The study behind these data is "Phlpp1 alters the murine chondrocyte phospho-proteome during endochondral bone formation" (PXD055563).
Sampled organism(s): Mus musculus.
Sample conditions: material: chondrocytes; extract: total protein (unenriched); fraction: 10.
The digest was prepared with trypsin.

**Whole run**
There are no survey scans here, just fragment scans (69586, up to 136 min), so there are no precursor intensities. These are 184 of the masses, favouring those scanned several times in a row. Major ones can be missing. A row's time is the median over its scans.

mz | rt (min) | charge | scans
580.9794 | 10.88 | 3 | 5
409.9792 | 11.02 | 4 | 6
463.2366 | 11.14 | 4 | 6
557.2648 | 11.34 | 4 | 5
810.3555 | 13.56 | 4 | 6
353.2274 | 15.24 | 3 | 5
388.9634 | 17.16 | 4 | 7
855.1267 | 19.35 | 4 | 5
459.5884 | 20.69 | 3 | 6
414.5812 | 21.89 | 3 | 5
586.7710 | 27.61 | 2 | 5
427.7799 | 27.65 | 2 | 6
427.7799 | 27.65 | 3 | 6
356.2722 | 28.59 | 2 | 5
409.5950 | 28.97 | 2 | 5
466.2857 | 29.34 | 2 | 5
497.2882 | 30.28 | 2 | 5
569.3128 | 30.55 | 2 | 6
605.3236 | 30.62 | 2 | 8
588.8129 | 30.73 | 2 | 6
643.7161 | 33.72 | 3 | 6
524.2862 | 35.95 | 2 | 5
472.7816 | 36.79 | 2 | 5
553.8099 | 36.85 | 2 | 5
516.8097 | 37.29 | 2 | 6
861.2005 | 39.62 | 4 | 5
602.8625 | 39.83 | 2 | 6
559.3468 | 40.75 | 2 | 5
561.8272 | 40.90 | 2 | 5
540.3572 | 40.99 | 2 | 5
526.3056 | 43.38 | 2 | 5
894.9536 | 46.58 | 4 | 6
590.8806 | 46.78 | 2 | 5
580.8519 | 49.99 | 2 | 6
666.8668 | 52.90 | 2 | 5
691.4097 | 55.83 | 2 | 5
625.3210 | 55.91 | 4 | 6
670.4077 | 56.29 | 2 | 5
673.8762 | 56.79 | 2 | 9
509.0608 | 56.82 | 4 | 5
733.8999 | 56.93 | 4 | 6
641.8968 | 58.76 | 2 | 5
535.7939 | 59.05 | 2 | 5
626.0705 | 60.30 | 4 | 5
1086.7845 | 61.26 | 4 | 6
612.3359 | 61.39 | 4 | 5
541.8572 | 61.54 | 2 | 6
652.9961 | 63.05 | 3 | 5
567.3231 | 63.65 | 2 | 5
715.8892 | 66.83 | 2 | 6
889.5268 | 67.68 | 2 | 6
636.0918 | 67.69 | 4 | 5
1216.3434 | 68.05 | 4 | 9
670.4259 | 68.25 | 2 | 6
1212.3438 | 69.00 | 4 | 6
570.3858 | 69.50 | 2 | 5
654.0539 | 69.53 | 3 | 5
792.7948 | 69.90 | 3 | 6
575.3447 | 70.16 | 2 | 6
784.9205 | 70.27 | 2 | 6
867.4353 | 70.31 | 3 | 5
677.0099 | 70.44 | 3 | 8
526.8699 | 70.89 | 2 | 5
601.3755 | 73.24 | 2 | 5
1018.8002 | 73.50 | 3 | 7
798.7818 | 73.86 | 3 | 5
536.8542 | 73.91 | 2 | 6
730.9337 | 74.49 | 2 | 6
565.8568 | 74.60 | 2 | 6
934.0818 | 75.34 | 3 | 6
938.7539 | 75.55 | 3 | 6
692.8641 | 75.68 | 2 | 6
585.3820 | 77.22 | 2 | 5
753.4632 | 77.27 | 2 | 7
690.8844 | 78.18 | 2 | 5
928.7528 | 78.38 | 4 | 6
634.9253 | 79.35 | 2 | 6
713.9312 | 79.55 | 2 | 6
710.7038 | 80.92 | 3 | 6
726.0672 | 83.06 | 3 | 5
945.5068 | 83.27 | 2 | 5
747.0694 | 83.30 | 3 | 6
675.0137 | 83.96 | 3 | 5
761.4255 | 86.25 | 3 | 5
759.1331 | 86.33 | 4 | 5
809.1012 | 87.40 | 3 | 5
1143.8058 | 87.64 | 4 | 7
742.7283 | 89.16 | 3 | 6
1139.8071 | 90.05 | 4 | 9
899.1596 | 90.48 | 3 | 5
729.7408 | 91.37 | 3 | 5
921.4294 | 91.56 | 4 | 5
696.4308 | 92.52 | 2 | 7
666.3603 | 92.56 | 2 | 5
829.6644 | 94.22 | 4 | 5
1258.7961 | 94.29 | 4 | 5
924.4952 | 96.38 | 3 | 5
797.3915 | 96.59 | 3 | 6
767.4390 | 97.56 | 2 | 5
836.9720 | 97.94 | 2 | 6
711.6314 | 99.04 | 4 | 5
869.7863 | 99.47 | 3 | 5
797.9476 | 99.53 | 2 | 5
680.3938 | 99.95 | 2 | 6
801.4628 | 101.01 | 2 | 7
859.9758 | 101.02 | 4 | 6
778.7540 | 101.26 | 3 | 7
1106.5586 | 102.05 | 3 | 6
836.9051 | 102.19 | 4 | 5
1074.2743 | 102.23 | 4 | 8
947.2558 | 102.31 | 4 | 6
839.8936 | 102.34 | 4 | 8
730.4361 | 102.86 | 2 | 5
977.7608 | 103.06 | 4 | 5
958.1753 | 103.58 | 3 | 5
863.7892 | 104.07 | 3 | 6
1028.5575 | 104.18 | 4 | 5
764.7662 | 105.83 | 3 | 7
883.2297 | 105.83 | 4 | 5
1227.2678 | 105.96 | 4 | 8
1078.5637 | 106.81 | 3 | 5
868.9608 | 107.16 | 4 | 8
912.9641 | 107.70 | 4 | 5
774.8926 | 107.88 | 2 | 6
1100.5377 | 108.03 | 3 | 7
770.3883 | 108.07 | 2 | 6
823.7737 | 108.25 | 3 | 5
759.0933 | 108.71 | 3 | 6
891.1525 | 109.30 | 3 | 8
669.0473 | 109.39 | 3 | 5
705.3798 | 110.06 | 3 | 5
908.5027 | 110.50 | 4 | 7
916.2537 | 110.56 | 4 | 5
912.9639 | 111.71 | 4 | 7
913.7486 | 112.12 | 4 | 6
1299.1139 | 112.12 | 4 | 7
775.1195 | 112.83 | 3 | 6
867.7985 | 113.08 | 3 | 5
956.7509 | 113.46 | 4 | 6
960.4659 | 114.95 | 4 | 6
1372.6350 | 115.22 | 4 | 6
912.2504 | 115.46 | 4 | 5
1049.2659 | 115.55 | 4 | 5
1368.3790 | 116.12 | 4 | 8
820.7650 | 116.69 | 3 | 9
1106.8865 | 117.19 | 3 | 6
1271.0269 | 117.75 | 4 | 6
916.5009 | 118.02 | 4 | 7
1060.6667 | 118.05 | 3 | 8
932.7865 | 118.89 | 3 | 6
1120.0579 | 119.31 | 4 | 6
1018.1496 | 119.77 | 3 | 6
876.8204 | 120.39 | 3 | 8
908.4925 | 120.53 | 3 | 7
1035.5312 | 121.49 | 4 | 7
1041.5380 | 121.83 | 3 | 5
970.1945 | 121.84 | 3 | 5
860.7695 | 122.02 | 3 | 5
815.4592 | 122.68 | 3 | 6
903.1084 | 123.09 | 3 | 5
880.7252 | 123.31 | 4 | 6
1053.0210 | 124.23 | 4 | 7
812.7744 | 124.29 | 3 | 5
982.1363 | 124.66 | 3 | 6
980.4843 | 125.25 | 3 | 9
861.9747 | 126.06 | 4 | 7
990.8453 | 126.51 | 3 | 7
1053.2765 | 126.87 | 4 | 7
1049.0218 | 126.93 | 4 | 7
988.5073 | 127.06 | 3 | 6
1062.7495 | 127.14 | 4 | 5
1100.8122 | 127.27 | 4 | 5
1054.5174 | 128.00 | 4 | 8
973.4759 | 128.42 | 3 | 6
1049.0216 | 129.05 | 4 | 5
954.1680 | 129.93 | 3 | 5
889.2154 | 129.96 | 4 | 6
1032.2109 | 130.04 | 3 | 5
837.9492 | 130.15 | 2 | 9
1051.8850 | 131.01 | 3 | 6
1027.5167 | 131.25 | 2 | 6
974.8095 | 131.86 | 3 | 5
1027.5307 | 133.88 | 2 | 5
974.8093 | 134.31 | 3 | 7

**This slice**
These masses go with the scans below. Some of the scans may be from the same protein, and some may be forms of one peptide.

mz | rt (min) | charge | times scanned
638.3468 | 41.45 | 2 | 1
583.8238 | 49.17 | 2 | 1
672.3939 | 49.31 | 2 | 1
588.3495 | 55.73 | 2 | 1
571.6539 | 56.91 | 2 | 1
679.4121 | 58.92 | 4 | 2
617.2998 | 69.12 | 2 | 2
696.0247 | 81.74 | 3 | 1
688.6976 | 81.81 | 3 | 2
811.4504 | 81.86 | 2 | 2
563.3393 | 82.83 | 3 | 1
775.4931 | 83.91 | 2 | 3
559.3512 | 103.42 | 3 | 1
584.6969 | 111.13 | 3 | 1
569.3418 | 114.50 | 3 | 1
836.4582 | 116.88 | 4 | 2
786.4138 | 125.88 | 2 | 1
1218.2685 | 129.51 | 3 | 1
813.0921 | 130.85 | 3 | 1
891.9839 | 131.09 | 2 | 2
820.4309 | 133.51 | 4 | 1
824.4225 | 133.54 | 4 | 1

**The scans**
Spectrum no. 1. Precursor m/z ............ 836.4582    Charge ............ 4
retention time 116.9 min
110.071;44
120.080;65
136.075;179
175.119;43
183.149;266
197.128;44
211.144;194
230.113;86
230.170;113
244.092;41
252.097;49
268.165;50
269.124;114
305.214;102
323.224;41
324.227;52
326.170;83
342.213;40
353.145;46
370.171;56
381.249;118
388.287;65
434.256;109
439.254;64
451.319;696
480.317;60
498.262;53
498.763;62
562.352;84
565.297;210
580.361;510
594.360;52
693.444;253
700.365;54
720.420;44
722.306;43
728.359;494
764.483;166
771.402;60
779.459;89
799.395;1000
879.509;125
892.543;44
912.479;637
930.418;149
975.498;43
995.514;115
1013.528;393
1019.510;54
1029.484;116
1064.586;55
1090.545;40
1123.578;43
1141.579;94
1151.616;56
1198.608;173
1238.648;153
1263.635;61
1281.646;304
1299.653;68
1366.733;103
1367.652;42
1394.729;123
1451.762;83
Fragment ions: y1+ = 451.32; y2+ = 580.36; y3+ = 693.44; y4+ = 764.48; y5+ = 879.51; y7+ = 1064.59; y8+ = 1151.62; y9+ = 1238.65; y11+ = 1394.73; y12+ = 1451.76; b1+ = 434.26; b2+ = 565.30; b3+ = 728.36; b4+ = 799.40; b5+ = 912.48; b6+ = 1013.53; b7+ = 1141.58; b8+ = 1198.61; b9+ = 1299.65; y2-H2O+ = 562.35; b6-H2O+ = 995.51; b7-H2O+ = 1123.58; b9-H2O+ = 1281.65; a3+ = 700.37; a4+ = 771.40; internal IP-CO = 183.15; internal IP = 211.14; internal TQ = 230.11; internal QD = 244.09; internal IPI = 324.23; internal PIIG = 381.25; internal PIIGV = 480.32; Y immonium = 136.08; tag ion = 305.21
Putative peptide: [+304.2071]-EMYALTQGTIPIIGVGGVSSGQDALEK[+304.2071]
Estimated confidence: 99%
Also possible: none close

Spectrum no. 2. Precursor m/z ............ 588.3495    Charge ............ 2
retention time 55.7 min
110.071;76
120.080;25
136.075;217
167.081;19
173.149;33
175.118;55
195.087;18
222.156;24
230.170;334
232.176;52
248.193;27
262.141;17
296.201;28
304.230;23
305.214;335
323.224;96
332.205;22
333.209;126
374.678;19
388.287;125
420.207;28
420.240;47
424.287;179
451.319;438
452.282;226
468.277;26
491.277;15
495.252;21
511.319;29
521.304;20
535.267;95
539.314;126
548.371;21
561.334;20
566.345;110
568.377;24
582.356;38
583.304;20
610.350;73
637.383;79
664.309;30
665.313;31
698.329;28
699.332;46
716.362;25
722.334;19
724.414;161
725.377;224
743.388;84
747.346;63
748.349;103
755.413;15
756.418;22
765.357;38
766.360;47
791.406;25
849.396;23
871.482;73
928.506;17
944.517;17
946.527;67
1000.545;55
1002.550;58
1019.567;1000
Fragment ions: none made
Putative peptide: not identified

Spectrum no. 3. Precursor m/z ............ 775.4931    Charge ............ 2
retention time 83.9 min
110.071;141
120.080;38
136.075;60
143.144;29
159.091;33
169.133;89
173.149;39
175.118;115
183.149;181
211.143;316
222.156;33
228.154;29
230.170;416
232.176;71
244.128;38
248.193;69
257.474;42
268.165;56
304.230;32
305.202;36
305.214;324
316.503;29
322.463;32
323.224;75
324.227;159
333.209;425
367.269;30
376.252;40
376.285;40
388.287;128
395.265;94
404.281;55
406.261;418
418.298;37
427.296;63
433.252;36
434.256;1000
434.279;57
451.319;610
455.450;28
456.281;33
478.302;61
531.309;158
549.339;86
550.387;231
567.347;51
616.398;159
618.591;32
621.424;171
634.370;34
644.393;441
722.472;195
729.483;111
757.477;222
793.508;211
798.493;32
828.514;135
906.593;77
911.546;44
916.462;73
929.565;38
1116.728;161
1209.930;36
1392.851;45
Fragment ions: y1+ = 451.32; y2+ = 550.39; y3+ = 621.42; y4+ = 722.47; y5+ = 793.51; y6+ = 906.59; y8+ = 1116.73; b1+ = 434.26; b2+ = 531.31; b3+ = 644.39; b4+ = 757.48; b5+ = 828.51; b6+ = 929.57; b6-H2O+ = 911.55; a1+ = 406.26; a3+ = 616.40; a4+ = 729.48; internal PL-CO = 183.15; internal PL = 211.14; internal ATA = 244.13; internal PLI = 324.23; internal PLIA = 395.27; internal PLIATA = 567.35; tag ion = 305.21
Putative peptide: [+304.2071]-EPLIATAVK[+304.2071]
Estimated confidence: 99%
Also possible: none close

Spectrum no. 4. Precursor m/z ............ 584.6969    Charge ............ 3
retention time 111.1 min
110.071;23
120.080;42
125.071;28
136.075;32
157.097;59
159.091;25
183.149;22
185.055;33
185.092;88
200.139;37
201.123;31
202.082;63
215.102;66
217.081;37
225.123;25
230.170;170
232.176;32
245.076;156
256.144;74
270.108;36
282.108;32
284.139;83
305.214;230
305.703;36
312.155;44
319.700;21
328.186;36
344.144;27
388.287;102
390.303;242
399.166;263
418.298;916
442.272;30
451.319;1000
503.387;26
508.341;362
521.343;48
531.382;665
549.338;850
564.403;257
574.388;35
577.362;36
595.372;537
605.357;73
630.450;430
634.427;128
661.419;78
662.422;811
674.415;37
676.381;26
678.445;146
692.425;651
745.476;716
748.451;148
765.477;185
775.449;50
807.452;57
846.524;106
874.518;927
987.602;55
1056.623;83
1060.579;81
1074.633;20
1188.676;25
Fragment ions: y1+ = 451.32; y2+ = 564.40; y3+ = 678.45; y4+ = 765.48; b1+ = 418.30; b2+ = 531.38; b3+ = 630.45; b4+ = 745.48; b5+ = 874.52; b6+ = 987.60; b7+ = 1074.63; b8+ = 1188.68; y3-NH3+ = 661.42; y4-NH3+ = 748.45; b7-H2O+ = 1056.62; a1+ = 390.30; a2+ = 503.39; a5+ = 846.52; internal LS = 201.12; internal SN = 202.08; internal VD = 215.10; internal DE-CO = 217.08; internal DE = 245.08; internal IVD = 328.19; internal VDE = 344.14; tag ion = 305.21
Putative peptide: [+304.2071]-IIVDELSNLK[+304.2071]
Estimated confidence: 99%
Also possible: none close
Likely also present: [+304.2071]-IMLPWDPSGK[+304.2071], charge 3, m/z 584.67; its peaks: y2+ = 508.34; b2+ = 549.34; y3+ = 595.37; b3+ = 662.42; y4+ = 692.43; y5+ = 807.45; b6+ = 1060.58

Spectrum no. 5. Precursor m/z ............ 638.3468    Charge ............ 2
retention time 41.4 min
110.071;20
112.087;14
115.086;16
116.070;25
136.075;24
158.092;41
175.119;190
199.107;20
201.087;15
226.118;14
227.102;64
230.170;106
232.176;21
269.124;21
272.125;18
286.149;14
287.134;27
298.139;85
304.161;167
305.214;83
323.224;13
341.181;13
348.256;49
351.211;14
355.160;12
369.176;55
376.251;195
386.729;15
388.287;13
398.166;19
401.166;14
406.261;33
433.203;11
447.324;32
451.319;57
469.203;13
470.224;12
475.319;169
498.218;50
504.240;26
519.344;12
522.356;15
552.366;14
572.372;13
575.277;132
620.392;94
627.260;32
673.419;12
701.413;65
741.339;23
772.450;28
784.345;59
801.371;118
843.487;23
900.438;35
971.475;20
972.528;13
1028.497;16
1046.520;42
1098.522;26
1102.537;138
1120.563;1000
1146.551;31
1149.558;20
Fragment ions: y1+ = 175.12; y2+ = 304.16; y3+ = 433.20; y4+ = 504.24; y5+ = 575.28; y7+ = 801.37; y8+ = 900.44; b1+ = 376.25; b2+ = 475.32; b3+ = 572.37; b4+ = 701.41; b5+ = 772.45; b6+ = 843.49; b7+ = 972.53; y1-NH3+ = 158.09; y2-H2O+ = 286.15; y2-NH3+ = 287.13; y7-NH3+ = 784.35; a1+ = 348.26; a2+ = 447.32; a4+ = 673.42; internal EAA = 272.13; internal PEA = 298.14; internal PEAA = 369.18; internal EAAE = 401.17; internal PEAAE = 498.22; internal PEAAEE = 627.26; R-NH3 immonium = 112.09; tag ion = 305.21
Putative peptide: [+304.2071]-AVPEAAEER
Estimated confidence: 99%
Also possible: none close

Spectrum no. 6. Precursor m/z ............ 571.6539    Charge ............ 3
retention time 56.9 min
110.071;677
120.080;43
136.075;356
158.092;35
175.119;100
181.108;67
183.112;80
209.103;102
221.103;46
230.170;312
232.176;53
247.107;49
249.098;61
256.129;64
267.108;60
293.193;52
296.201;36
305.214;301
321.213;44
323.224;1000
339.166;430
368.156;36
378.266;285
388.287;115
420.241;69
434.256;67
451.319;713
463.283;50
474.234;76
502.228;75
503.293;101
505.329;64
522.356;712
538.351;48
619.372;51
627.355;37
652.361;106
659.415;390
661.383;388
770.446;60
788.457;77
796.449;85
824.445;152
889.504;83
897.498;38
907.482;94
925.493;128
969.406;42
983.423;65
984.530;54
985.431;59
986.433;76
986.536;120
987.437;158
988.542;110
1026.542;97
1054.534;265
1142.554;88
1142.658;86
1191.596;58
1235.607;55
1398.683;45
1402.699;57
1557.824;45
Fragment ions: none made
Putative peptide: unidentified

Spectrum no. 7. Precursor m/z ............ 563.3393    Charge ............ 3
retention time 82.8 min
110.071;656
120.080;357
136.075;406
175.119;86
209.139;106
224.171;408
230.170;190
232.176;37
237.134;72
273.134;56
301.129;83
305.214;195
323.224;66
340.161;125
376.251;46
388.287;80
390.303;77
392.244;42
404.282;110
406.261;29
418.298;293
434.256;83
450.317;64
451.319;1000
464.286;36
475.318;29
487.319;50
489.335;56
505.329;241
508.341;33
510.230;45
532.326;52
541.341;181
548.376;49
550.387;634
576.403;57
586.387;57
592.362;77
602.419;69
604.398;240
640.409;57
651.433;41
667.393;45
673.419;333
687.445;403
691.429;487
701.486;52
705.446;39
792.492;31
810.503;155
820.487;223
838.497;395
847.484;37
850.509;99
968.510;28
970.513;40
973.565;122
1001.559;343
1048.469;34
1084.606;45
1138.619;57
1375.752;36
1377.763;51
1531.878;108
Fragment ions: y1+ = 451.32; y2+ = 550.39; y3+ = 687.45; y4+ = 850.51; y6+ = 1084.61; b1+ = 418.30; b2+ = 505.33; b3+ = 604.40; b4+ = 691.43; b5+ = 838.50; b6+ = 1001.56; b7+ = 1138.62; b2-H2O+ = 487.32; b3-H2O+ = 586.39; b4-H2O+ = 673.42; b5-H2O+ = 820.49; a1+ = 390.30; a3+ = 576.40; a5+ = 810.50; a6+ = 973.57; internal HV-CO = 209.14; internal HV = 237.13; internal YH-CO = 273.13; internal YH = 301.13; H immonium = 110.07; F immonium = 120.08; Y immonium = 136.08; tag ion = 305.21
Putative peptide: [+304.2071]-ISVSFYHVK[+304.2071]
Estimated confidence: 99%
Also possible: none close

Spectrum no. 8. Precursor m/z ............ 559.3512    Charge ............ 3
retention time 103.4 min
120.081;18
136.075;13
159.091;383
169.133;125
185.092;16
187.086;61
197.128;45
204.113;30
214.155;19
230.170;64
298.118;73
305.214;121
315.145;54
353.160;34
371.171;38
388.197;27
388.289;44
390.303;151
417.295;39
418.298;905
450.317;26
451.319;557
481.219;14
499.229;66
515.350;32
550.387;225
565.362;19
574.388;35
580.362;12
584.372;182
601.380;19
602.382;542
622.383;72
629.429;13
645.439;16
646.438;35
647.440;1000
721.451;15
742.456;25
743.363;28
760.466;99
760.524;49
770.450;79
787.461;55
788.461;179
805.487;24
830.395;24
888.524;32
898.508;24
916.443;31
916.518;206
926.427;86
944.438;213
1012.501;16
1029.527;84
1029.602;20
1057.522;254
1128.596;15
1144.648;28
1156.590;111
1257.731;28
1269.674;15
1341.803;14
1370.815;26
Fragment ions: y1+ = 451.32; y2+ = 550.39; y3+ = 647.44; y4+ = 760.52; b1+ = 418.30; b2+ = 515.35; b3+ = 602.38; b4+ = 788.46; b5+ = 916.52; b6+ = 1029.60; y3-H2O+ = 629.43; b3-H2O+ = 584.37; b4-H2O+ = 770.45; b5-H2O+ = 898.51; a1+ = 390.30; a3+ = 574.39; a4+ = 760.47; a5+ = 888.52; internal PV-CO = 169.13; internal PS = 185.09; internal PV = 197.13; internal WQ = 315.15; internal PSW-H2O = 353.16; internal PSW = 371.17; internal PSWQ = 499.23; W immonium = 159.09; tag ion = 305.21
Putative peptide: [+304.2071]-IPSWQIPVK[+304.2071]
Estimated confidence: 99%
Also possible: none close

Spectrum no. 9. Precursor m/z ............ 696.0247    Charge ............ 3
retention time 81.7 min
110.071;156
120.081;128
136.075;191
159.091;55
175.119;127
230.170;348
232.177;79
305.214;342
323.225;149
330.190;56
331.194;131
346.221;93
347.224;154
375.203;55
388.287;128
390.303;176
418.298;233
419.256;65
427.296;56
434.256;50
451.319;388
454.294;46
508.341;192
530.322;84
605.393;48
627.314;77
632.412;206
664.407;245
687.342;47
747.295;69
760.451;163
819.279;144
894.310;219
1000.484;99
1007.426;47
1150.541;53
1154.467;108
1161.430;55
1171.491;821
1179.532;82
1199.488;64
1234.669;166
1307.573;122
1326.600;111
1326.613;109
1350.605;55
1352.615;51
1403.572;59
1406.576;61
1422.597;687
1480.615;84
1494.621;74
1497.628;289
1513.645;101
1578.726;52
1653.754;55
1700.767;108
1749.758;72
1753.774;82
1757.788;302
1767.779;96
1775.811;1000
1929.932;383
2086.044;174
Fragment ions: y1+ = 451.32; y2+ = 508.34; y6+ = 1000.48; y8+ = 1326.61; b1+ = 418.30; b4+ = 760.45; b10+ = 1578.73; a1+ = 390.30; prec+ = 2086.04; Y immonium = 136.08; tag ion = 305.21
Putative peptide: [+304.2071]-IINDYYPEEDGK[+304.2071] plus a sodium ion in place of a proton (+21.982 Da), site not determined
Estimated confidence: 40%
Also possible: none close

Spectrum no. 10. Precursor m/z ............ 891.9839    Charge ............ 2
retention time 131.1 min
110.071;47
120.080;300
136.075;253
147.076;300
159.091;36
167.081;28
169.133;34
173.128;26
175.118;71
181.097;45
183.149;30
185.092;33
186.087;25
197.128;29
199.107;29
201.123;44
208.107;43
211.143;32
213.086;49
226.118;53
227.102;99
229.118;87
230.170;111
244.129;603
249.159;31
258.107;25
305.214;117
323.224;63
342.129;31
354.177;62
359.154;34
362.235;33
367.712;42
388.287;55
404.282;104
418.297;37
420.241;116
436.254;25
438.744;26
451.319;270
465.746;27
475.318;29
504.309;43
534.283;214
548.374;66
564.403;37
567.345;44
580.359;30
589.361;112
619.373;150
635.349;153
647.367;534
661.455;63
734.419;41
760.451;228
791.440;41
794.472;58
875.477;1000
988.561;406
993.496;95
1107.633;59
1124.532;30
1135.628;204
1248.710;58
Fragment ions: y1+ = 147.08; y2+ = 244.13; b1+ = 420.24; b2+ = 534.28; b3+ = 647.37; b4+ = 760.45; b5+ = 875.48; b6+ = 988.56; b7+ = 1135.63; b8+ = 1248.71; y2-H2O+ = 226.12; y2-NH3+ = 227.10; y3-H2O+ = 354.18; a3+ = 619.37; a7+ = 1107.63; internal ID-CO = 201.12; internal ID = 229.12; F immonium = 120.08; Y immonium = 136.08; tag ion = 305.21
Putative peptide: [+304.2071]-DNIIDLFLYQPQ
Estimated confidence: 99%
Also possible: none close

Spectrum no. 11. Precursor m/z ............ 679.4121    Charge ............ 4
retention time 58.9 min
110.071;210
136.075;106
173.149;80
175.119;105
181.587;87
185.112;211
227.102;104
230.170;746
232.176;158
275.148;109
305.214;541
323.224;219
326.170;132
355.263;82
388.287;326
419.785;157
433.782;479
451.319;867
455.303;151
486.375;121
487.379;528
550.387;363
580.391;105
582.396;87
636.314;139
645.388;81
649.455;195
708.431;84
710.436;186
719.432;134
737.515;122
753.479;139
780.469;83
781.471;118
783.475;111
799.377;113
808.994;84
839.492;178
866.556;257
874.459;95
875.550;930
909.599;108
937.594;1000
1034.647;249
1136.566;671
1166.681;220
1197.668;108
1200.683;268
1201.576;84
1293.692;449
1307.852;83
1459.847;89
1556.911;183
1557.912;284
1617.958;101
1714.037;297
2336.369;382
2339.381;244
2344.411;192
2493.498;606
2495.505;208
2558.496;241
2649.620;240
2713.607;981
Fragment ions: y1+ = 451.32; y2+ = 550.39; y3+ = 649.46; y5+ = 875.55; y6+ = 1307.85; b1+ = 737.52; b2+ = 866.56; b2++ = 433.78; b3+ = 937.59; b4+ = 1034.65; y7-NH3++ = 710.44; y10-CH4SO+ = 1714.04; a3+ = 909.60; internal PEV = 326.17; tag ion = 305.21
Putative peptide: [+304.2071]-K[+304.2071]EAPPM[+15.9949]EK[+304.2071]PEVVK[+304.2071]
Estimated confidence: 99%
Also possible: none close

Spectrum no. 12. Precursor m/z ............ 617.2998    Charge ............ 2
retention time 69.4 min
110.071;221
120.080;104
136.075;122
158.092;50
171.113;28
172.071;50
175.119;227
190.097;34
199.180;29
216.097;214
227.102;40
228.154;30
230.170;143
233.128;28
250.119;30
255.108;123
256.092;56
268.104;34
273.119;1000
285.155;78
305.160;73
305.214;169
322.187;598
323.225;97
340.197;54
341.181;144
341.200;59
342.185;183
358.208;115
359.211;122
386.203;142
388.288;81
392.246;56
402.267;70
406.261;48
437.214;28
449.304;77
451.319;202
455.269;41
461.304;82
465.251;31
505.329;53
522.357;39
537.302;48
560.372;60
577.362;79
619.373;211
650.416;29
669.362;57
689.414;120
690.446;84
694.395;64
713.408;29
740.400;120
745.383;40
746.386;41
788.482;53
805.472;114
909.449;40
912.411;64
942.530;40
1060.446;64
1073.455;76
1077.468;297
Fragment ions: y1+ = 175.12; y2+ = 322.19; y3+ = 437.21; b1+ = 406.26; b2+ = 537.30; b5+ = 912.41; y1-NH3+ = 158.09; y2-NH3+ = 305.16; F immonium = 120.08; tag ion = 305.21
Putative peptide: [+304.2071]-TMMEDFR
Estimated confidence: 99%
Also possible: none close

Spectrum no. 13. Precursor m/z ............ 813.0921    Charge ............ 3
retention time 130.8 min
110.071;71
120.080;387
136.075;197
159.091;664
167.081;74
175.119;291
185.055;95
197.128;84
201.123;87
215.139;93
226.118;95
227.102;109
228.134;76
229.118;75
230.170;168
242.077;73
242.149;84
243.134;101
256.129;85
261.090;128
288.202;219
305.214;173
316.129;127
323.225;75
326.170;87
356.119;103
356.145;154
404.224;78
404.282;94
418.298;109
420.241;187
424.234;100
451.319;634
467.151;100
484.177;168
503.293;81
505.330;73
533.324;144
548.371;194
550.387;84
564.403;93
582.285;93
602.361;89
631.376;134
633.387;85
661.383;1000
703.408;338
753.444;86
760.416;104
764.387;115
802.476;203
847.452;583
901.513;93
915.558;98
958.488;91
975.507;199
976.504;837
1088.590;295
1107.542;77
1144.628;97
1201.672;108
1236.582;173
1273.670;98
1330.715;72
Fragment ions: y1+ = 175.12; y2+ = 288.20; y5+ = 631.38; y6+ = 760.42; y8+ = 975.51; y9+ = 1088.59; y10+ = 1201.67; y11+ = 1330.72; b1+ = 420.24; b2+ = 533.32; b3+ = 661.38; b5+ = 976.50; b6+ = 1107.54; b7+ = 1236.58; b5-H2O+ = 958.49; a2+ = 505.33; a3+ = 633.39; internal LT-H2O = 197.13; internal LT = 215.14; internal LQ = 242.15; internal EL = 243.13; internal EM = 261.09; internal WE = 316.13; W immonium = 159.09; tag ion = 305.21
Putative peptide: [+304.2071]-DLQWEMELLQSELTELR
Estimated confidence: 99%
Also possible: none close

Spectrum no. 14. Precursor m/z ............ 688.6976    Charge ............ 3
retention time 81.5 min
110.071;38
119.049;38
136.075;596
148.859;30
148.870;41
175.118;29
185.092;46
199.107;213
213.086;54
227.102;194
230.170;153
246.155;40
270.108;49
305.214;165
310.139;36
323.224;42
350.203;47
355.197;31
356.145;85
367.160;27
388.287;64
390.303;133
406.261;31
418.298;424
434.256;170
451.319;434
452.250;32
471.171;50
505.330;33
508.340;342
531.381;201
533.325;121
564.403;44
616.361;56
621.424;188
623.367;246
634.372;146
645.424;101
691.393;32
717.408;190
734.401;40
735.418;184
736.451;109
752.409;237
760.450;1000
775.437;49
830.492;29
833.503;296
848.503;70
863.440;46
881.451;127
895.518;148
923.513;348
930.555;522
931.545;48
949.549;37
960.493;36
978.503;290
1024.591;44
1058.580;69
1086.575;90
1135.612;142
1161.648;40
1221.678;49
Fragment ions: y1+ = 451.32; y2+ = 508.34; y3+ = 623.37; y4+ = 752.41; y5+ = 881.45; y6+ = 978.50; b1+ = 418.30; b2+ = 531.38; b3+ = 645.42; b4+ = 760.45; b5+ = 923.51; b6+ = 1086.58; y4-H2O+ = 734.40; y5-H2O+ = 863.44; y6-H2O+ = 960.49; a1+ = 390.30; a5+ = 895.52; a6+ = 1058.58; internal PE-CO = 199.11; internal PE = 227.10; internal PEE = 356.15; internal PEED = 471.17; Y immonium = 136.08; tag ion = 305.21
Putative peptide: [+304.2071]-IINDYYPEEDGK[+304.2071]
Estimated confidence: 99%
Also possible: none close
Likely also present: [+304.2071]-EVTTLTADPPDGIK[+304.2071], charge 3, m/z 689.06; its peaks: b2+ = 533.33; y2+ = 564.40; y3+ = 621.42; b3+ = 634.37; b4+ = 735.42; y4+ = 736.45; y5+ = 833.50; b5+ = 848.50; y6+ = 930.56; b6+ = 949.55; b8+ = 1135.61

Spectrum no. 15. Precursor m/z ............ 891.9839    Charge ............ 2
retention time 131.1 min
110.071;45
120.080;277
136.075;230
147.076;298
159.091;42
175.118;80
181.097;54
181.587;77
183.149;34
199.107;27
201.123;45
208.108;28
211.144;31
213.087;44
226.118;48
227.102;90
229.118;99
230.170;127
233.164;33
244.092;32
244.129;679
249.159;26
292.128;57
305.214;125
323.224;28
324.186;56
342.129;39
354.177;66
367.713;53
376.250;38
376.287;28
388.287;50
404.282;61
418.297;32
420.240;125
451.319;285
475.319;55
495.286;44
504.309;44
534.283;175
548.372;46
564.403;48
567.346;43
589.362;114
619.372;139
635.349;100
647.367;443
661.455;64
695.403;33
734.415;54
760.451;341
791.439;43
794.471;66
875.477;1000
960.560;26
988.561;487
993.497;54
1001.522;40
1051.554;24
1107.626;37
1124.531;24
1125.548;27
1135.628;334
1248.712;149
Same precursor as scan 10 and at about the same time. Shared peaks include that scan's b3+, b4+, b5+, b6+, b7+, b8+, y1+ and y2+.
Fragment ions: y1+ = 147.08; y2+ = 244.13; b1+ = 420.24; b2+ = 534.28; b3+ = 647.37; b4+ = 760.45; b5+ = 875.48; b6+ = 988.56; b7+ = 1135.63; b8+ = 1248.71; y2-H2O+ = 226.12; y2-NH3+ = 227.10; y3-H2O+ = 354.18; a3+ = 619.37; a6+ = 960.56; internal ID-CO = 201.12; internal ID = 229.12; internal YQ = 292.13; F immonium = 120.08; Y immonium = 136.08; tag ion = 305.21
Putative peptide: [+304.2071]-DNIIDLFLYQPQ
Estimated confidence: 99%
Also possible: none close

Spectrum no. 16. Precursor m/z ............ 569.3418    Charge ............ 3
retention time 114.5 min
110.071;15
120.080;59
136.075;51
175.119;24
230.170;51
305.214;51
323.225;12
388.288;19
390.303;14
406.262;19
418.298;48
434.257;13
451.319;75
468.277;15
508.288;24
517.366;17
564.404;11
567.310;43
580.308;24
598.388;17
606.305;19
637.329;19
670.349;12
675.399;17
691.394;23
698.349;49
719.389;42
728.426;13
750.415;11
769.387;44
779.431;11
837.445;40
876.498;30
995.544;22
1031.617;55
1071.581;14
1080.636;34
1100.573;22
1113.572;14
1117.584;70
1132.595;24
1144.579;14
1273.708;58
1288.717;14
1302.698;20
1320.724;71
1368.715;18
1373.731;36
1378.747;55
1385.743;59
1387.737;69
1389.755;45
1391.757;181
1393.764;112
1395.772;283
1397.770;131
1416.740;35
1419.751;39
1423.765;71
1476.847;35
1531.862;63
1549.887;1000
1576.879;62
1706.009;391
Fragment ions: none made
Putative peptide: no confident match

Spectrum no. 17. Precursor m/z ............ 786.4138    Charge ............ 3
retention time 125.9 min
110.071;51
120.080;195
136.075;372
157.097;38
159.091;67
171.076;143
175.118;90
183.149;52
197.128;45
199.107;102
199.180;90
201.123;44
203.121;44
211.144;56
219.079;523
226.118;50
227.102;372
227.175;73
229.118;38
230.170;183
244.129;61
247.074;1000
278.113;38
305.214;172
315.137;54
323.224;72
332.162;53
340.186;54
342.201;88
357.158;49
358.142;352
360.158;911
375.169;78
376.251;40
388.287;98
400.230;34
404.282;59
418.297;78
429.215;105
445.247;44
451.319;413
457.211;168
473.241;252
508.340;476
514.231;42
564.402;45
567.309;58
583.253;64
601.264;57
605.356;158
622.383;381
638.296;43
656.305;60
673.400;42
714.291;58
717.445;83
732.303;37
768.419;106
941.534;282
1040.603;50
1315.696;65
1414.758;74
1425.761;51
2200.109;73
Fragment ions: y1+ = 451.32; y2+ = 508.34; y3+ = 622.38; y6+ = 941.53; y7+ = 1040.60; y10+ = 1315.70; y11+ = 1414.76; b2+ = 247.07; b3+ = 360.16; b4+ = 473.24; y3-NH3+ = 605.36; y4-NH3+ = 768.42; a2+ = 219.08; a3+ = 332.16; a4+ = 445.25; internal VG = 157.10; internal LP-CO = 183.15; internal PE-CO = 199.11; internal II-CO = 199.18; internal LP = 211.14; internal VGS-H2O = 226.12; internal PE = 227.10; internal II = 227.18; internal VGS = 244.13; internal YN = 278.11; internal LPE = 340.19; internal PEM = 358.14; internal MVGS = 375.17; internal PEMV = 457.21; internal PEMVG = 514.23; internal PEMVGS = 601.26; Y immonium = 136.08; tag ion = 305.21
Putative peptide: DMIILPEMVGSMVGVYNGK[+304.2071]
Estimated confidence: 99%
Also possible: none close

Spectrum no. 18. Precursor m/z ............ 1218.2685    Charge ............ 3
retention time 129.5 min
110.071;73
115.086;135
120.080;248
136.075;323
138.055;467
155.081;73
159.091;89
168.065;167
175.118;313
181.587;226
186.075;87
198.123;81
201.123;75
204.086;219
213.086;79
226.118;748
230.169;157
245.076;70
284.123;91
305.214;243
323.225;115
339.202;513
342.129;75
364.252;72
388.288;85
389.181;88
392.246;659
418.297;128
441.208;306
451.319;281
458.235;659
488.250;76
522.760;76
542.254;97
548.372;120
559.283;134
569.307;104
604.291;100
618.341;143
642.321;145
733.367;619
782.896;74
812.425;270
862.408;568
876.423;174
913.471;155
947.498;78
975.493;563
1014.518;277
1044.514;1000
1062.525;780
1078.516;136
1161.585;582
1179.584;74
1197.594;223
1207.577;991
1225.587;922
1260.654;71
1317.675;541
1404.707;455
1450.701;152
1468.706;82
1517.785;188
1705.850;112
Fragment ions: y1+ = 175.12; y4+ = 458.24; y5+ = 559.28; y8+ = 876.42; y10+ = 1078.52; y14+ = 1468.71; b1+ = 392.25; b3+ = 618.34; b4+ = 733.37; b5+ = 862.41; b6+ = 975.49; b7+ = 1062.53; b8+ = 1225.59; b10+ = 1450.70; y4-NH3+ = 441.21; y5-NH3+ = 542.25; y6-CH4SO+ = 642.32; y8-CH4SO+ = 812.43; y9-CH4SO+ = 913.47; y10-CH4SO+ = 1014.52; y11-CH4SO+ = 1161.59; y11-H2O++ = 604.29; y12-CH4SO+ = 1260.65; y13-CH4SO+ = 1317.68; y14-CH4SO+ = 1404.71; y15-CH4SO+ = 1517.79; y17-CH4SO+ = 1705.85; b7-H2O+ = 1044.51; b8-H2O+ = 1207.58; a1+ = 364.25; a6+ = 947.50; a8+ = 1197.59; internal PG = 155.08; internal PQ-CO = 198.12; internal LS = 201.12; internal PQ = 226.12; internal ED = 245.08; internal PGE = 284.12; internal PQL = 339.20; internal PED = 342.13; internal YPQ = 389.18; F immonium = 120.08; Y immonium = 136.08; tag ion = 305.21
Putative peptide: [+304.2071]-SPEDELSYPQLFTAGMLSGVFTTGIM[+15.9949]TPGER selected as M+1
Estimated confidence: 90%
Also possible: none close

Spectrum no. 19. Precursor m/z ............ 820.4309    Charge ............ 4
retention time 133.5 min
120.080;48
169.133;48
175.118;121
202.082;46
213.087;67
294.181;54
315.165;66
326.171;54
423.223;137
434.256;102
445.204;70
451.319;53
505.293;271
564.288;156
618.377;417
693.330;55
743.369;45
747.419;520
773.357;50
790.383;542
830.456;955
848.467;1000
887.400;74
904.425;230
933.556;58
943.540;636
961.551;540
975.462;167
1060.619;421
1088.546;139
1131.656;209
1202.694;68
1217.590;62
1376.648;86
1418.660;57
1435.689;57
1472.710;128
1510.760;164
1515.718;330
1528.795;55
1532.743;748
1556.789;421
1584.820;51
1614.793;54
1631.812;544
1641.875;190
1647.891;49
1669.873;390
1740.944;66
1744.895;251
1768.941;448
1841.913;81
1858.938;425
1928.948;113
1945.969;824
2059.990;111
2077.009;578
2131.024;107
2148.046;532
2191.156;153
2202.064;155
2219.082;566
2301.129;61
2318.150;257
Fragment ions: y1+ = 175.12; y4+ = 564.29; y5+ = 693.33; y6+ = 790.38; y7+ = 904.43; y8+ = 975.46; y9+ = 1088.55; y12+ = 1435.69; y13+ = 1532.74; y14+ = 1631.81; y15+ = 1744.90; y16+ = 1858.94; y17+ = 1945.97; y18+ = 2077.01; y19+ = 2148.05; y20+ = 2219.08; y21+ = 2318.15; b1+ = 434.26; b2+ = 505.29; b3+ = 618.38; b4+ = 747.42; b5+ = 848.47; b6+ = 961.55; b7+ = 1060.62; b8+ = 1131.66; b9+ = 1202.69; b13+ = 1647.89; b18+ = 2191.16; y6-NH3+ = 773.36; y7-NH3+ = 887.40; y12-NH3+ = 1418.66; y13-NH3+ = 1515.72; y14-NH3+ = 1614.79; y16-NH3+ = 1841.91; y17-NH3+ = 1928.95; y18-NH3+ = 2059.99; y19-NH3+ = 2131.02; y20-NH3+ = 2202.06; y21-NH3+ = 2301.13; b5-H2O+ = 830.46; b6-H2O+ = 943.54; a6+ = 933.56; internal SN = 202.08; internal VPP = 294.18; internal SNL = 315.17; internal PPVE[+21.9819] = 445.20; F immonium = 120.08
Putative peptide: [+304.2071]-EAIETIVAAMSNLVPPVELANPENQFR with a sodium ion in place of a proton (+21.982 Da) (unlocalised)
Estimated confidence: 90%
Also possible: none close

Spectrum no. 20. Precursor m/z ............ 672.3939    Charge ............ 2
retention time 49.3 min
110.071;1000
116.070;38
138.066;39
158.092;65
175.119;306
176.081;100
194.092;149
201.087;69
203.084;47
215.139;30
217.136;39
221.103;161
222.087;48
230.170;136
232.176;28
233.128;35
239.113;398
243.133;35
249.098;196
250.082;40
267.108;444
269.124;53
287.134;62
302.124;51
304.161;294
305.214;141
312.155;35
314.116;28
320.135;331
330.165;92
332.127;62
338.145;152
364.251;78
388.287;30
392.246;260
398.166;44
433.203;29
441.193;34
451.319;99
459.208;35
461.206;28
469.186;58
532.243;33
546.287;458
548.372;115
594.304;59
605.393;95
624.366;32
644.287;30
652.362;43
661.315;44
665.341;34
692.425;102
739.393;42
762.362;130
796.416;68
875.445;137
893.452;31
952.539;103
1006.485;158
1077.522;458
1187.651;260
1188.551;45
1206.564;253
Fragment ions: y1+ = 451.32; y2+ = 548.37; y3+ = 605.39; y4+ = 692.43; y6+ = 952.54; b1+ = 392.25; b3+ = 652.36; b4+ = 739.39; b5+ = 796.42; a1+ = 364.25; a3+ = 624.37; tag ion = 305.21
Putative peptide: [+304.2071]-SPYSGPK[+304.2071]
Estimated confidence: 90%
Also possible: none close

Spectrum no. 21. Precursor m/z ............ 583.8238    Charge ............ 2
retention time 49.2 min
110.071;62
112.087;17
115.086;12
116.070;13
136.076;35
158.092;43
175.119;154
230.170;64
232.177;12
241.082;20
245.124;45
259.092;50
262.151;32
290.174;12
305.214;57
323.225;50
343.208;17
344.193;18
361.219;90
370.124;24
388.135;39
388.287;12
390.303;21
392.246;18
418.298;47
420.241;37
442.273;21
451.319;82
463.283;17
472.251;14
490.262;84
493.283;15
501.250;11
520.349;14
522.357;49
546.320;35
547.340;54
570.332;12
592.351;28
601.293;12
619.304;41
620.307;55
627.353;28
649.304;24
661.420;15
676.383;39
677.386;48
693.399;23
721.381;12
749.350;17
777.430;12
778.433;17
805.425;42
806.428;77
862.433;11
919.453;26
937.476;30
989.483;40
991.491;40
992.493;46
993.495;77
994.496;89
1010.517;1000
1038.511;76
Fragment ions: y1+ = 175.12; y2+ = 262.15; y3+ = 361.22; y4+ = 490.26; y5+ = 619.30; b1+ = 418.30; b2+ = 547.34; b3+ = 676.38; b4+ = 805.43; y1-NH3+ = 158.09; y2-NH3+ = 245.12; y3-H2O+ = 343.21; y3-NH3+ = 344.19; y4-H2O+ = 472.25; y5-H2O+ = 601.29; a1+ = 390.30; a4+ = 777.43; internal EEE-H2O = 370.12; internal EEE = 388.14; R-NH3 immonium = 112.09; tag ion = 305.21; y5+ iso1 = 620.31; b3+ iso1 = 677.39; a4+ iso1 = 778.43; b4+ iso1 = 806.43
Putative peptide: [+304.2071]-LEEEVSR selected as M+1
Estimated confidence: 99%
Also possible: none close

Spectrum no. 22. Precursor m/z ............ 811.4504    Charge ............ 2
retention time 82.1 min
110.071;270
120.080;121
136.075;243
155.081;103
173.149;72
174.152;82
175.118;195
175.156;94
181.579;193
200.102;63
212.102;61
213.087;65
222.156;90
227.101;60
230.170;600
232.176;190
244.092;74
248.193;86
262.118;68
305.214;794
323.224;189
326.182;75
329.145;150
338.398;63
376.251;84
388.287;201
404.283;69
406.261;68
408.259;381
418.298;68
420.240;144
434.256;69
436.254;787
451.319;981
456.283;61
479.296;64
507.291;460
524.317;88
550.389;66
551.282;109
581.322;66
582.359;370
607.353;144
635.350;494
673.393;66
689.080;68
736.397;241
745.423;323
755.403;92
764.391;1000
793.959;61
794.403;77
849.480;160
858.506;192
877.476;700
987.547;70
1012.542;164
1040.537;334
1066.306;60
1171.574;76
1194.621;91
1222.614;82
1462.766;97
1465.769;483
Fragment ions: y1+ = 451.32; y2+ = 582.36; y3+ = 745.42; y4+ = 858.51; y5+ = 987.55; b1+ = 436.25; b2+ = 507.29; b3+ = 635.35; b4+ = 764.39; b5+ = 877.48; b6+ = 1040.54; b7+ = 1171.57; a1+ = 408.26; a2+ = 479.30; a3+ = 607.35; a4+ = 736.40; a5+ = 849.48; a6+ = 1012.54; internal AQ = 200.10; internal AQE = 329.15; Y immonium = 136.08; tag ion = 305.21
Putative peptide: [+304.2071]-MAQELYMK[+304.2071]
Estimated confidence: 99%
Also possible: none close

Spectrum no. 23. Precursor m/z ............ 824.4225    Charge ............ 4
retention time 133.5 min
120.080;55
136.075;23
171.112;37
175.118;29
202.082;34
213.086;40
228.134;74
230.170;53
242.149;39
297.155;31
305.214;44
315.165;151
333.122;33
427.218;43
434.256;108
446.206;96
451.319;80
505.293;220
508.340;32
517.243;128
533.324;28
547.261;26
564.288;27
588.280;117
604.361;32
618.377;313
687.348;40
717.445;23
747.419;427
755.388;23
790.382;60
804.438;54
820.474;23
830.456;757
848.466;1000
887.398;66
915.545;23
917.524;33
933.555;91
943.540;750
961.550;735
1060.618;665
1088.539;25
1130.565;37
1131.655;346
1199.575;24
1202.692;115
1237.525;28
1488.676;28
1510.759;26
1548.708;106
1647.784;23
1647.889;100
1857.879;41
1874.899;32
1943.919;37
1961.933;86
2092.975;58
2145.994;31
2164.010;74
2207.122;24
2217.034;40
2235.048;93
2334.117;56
Relative to scan 19, the neutral mass is about 15.97 Da heavier. Recurring here: scan 19's b7+, b8+, b9+, b13+, y1+, y4+, y6+ and y9+. Shifted by that mass: that scan's b18+ to 2207.12, y13+ to 1548.71, y14+ to 1647.78, y16+ to 1874.90, y17+ to 1961.93.
Fragment ions: y1+ = 175.12; y4+ = 564.29; y6+ = 790.38; y9+ = 1088.54; y13+ = 1548.71; y14+ = 1647.78; y16+ = 1874.90; y17+ = 1961.93; y18+ = 2092.98; y19+ = 2164.01; y20+ = 2235.05; y21+ = 2334.12; b1+ = 434.26; b2+ = 505.29; b3+ = 618.38; b4+ = 747.42; b5+ = 848.47; b6+ = 961.55; b7+ = 1060.62; b8+ = 1131.66; b9+ = 1202.69; b13+ = 1647.89; b18+ = 2207.12; y4-NH3+ = 547.26; y7-NH3+ = 887.40; y10-H2O+ = 1237.53; y16-NH3+ = 1857.88; y17-H2O+ = 1943.92; y19-H2O+ = 2145.99; y20-H2O+ = 2217.03; b5-H2O+ = 830.46; b6-H2O+ = 943.54; a5+ = 820.47; a6+ = 933.56; internal VA = 171.11; internal SN = 202.08; internal NL = 228.13; internal VAA = 242.15; internal SNL-H2O = 297.16; internal SNL = 315.17; internal MSN = 333.12; internal MSNL = 446.21; F immonium = 120.08; tag ion = 305.21
Putative peptide: [+304.2071]-EAIETIVAAMSNLVPPVELANPENQFR + a calcium ion in place of two protons (+37.947 Da) (site open)
Estimated confidence: 90%
Also possible: none close

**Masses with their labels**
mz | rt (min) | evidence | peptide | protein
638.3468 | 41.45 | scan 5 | [+304.2071]-AVPEAAEER | Eif3b
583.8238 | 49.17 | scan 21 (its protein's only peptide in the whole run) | [+304.2071]-LEEEVSR selected as M+1 | Itprip (rests on one peptide)
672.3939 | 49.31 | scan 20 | [+304.2071]-SPYSGPK[+304.2071] | Rbm39
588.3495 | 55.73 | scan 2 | not assigned | -
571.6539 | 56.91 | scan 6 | not assigned | -
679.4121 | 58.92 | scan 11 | [+304.2071]-K[+304.2071]EAPPM[+15.9949]EK[+304.2071]PEVVK[+304.2071] | Rps15
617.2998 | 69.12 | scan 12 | [+304.2071]-TMMEDFR | Eif3b
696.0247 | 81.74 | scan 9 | [+304.2071]-IINDYYPEEDGK[+304.2071] with a sodium ion in place of a proton (+21.982 Da) (unlocalised) (only a guess) | Eif3b, if the peptide is right
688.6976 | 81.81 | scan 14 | [+304.2071]-IINDYYPEEDGK[+304.2071] | Eif3b
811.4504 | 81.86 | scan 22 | [+304.2071]-MAQELYMK[+304.2071] | Eif3b
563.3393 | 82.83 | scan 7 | [+304.2071]-ISVSFYHVK[+304.2071] | Eif3b
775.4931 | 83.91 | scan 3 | [+304.2071]-EPLIATAVK[+304.2071] | Pex14
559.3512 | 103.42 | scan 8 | [+304.2071]-IPSWQIPVK[+304.2071] | Pex14
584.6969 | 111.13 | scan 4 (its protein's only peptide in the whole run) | [+304.2071]-IIVDELSNLK[+304.2071] | Asdurf (rests on one peptide)
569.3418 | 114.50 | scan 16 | not assigned | -
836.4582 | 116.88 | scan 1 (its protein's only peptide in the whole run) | [+304.2071]-EMYALTQGTIPIIGVGGVSSGQDALEK[+304.2071] | Dhodh (rests on one peptide)
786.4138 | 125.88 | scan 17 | DMIILPEMVGSMVGVYNGK[+304.2071] | Rps15
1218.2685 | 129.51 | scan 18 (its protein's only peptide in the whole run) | [+304.2071]-SPEDELSYPQLFTAGMLSGVFTTGIM[+15.9949]TPGER selected as M+1 | Slc25a20 (rests on one peptide)
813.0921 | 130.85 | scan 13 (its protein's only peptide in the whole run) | [+304.2071]-DLQWEMELLQSELTELR | Dlg5 (rests on one peptide)
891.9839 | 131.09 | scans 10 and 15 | [+304.2071]-DNIIDLFLYQPQ | Eif3e
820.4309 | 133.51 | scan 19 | [+304.2071]-EAIETIVAAMSNLVPPVELANPENQFR + a sodium ion in place of a proton (+21.982 Da) (site open) | Gnas
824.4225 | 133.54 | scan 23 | [+304.2071]-EAIETIVAAMSNLVPPVELANPENQFR plus a calcium ion in place of two protons (+37.947 Da), site not determined | Gnas

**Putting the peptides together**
- Scans 3 and 8: 2 peptides of Peroxisomal membrane protein PEX14 (Pex14, Q9R0A0). These scans cover residues 26-34 and 238-246 of its 376 residues.
- Scans 5, 7, 12, 14 and 22: 5 peptides of Eukaryotic translation initiation factor 3 subunit B (Eif3b, Q8JZQ9). These scans cover residues 8-16, 206-217, 576-584, 741-747 and 752-759 of its 803 residues. Scan 9 may belong here too.
- Scans 11 and 17: 2 peptides of Small ribosomal subunit protein uS19 (Rps15, P62843). These scans cover residues 65-77 and 82-100 of its 145 residues.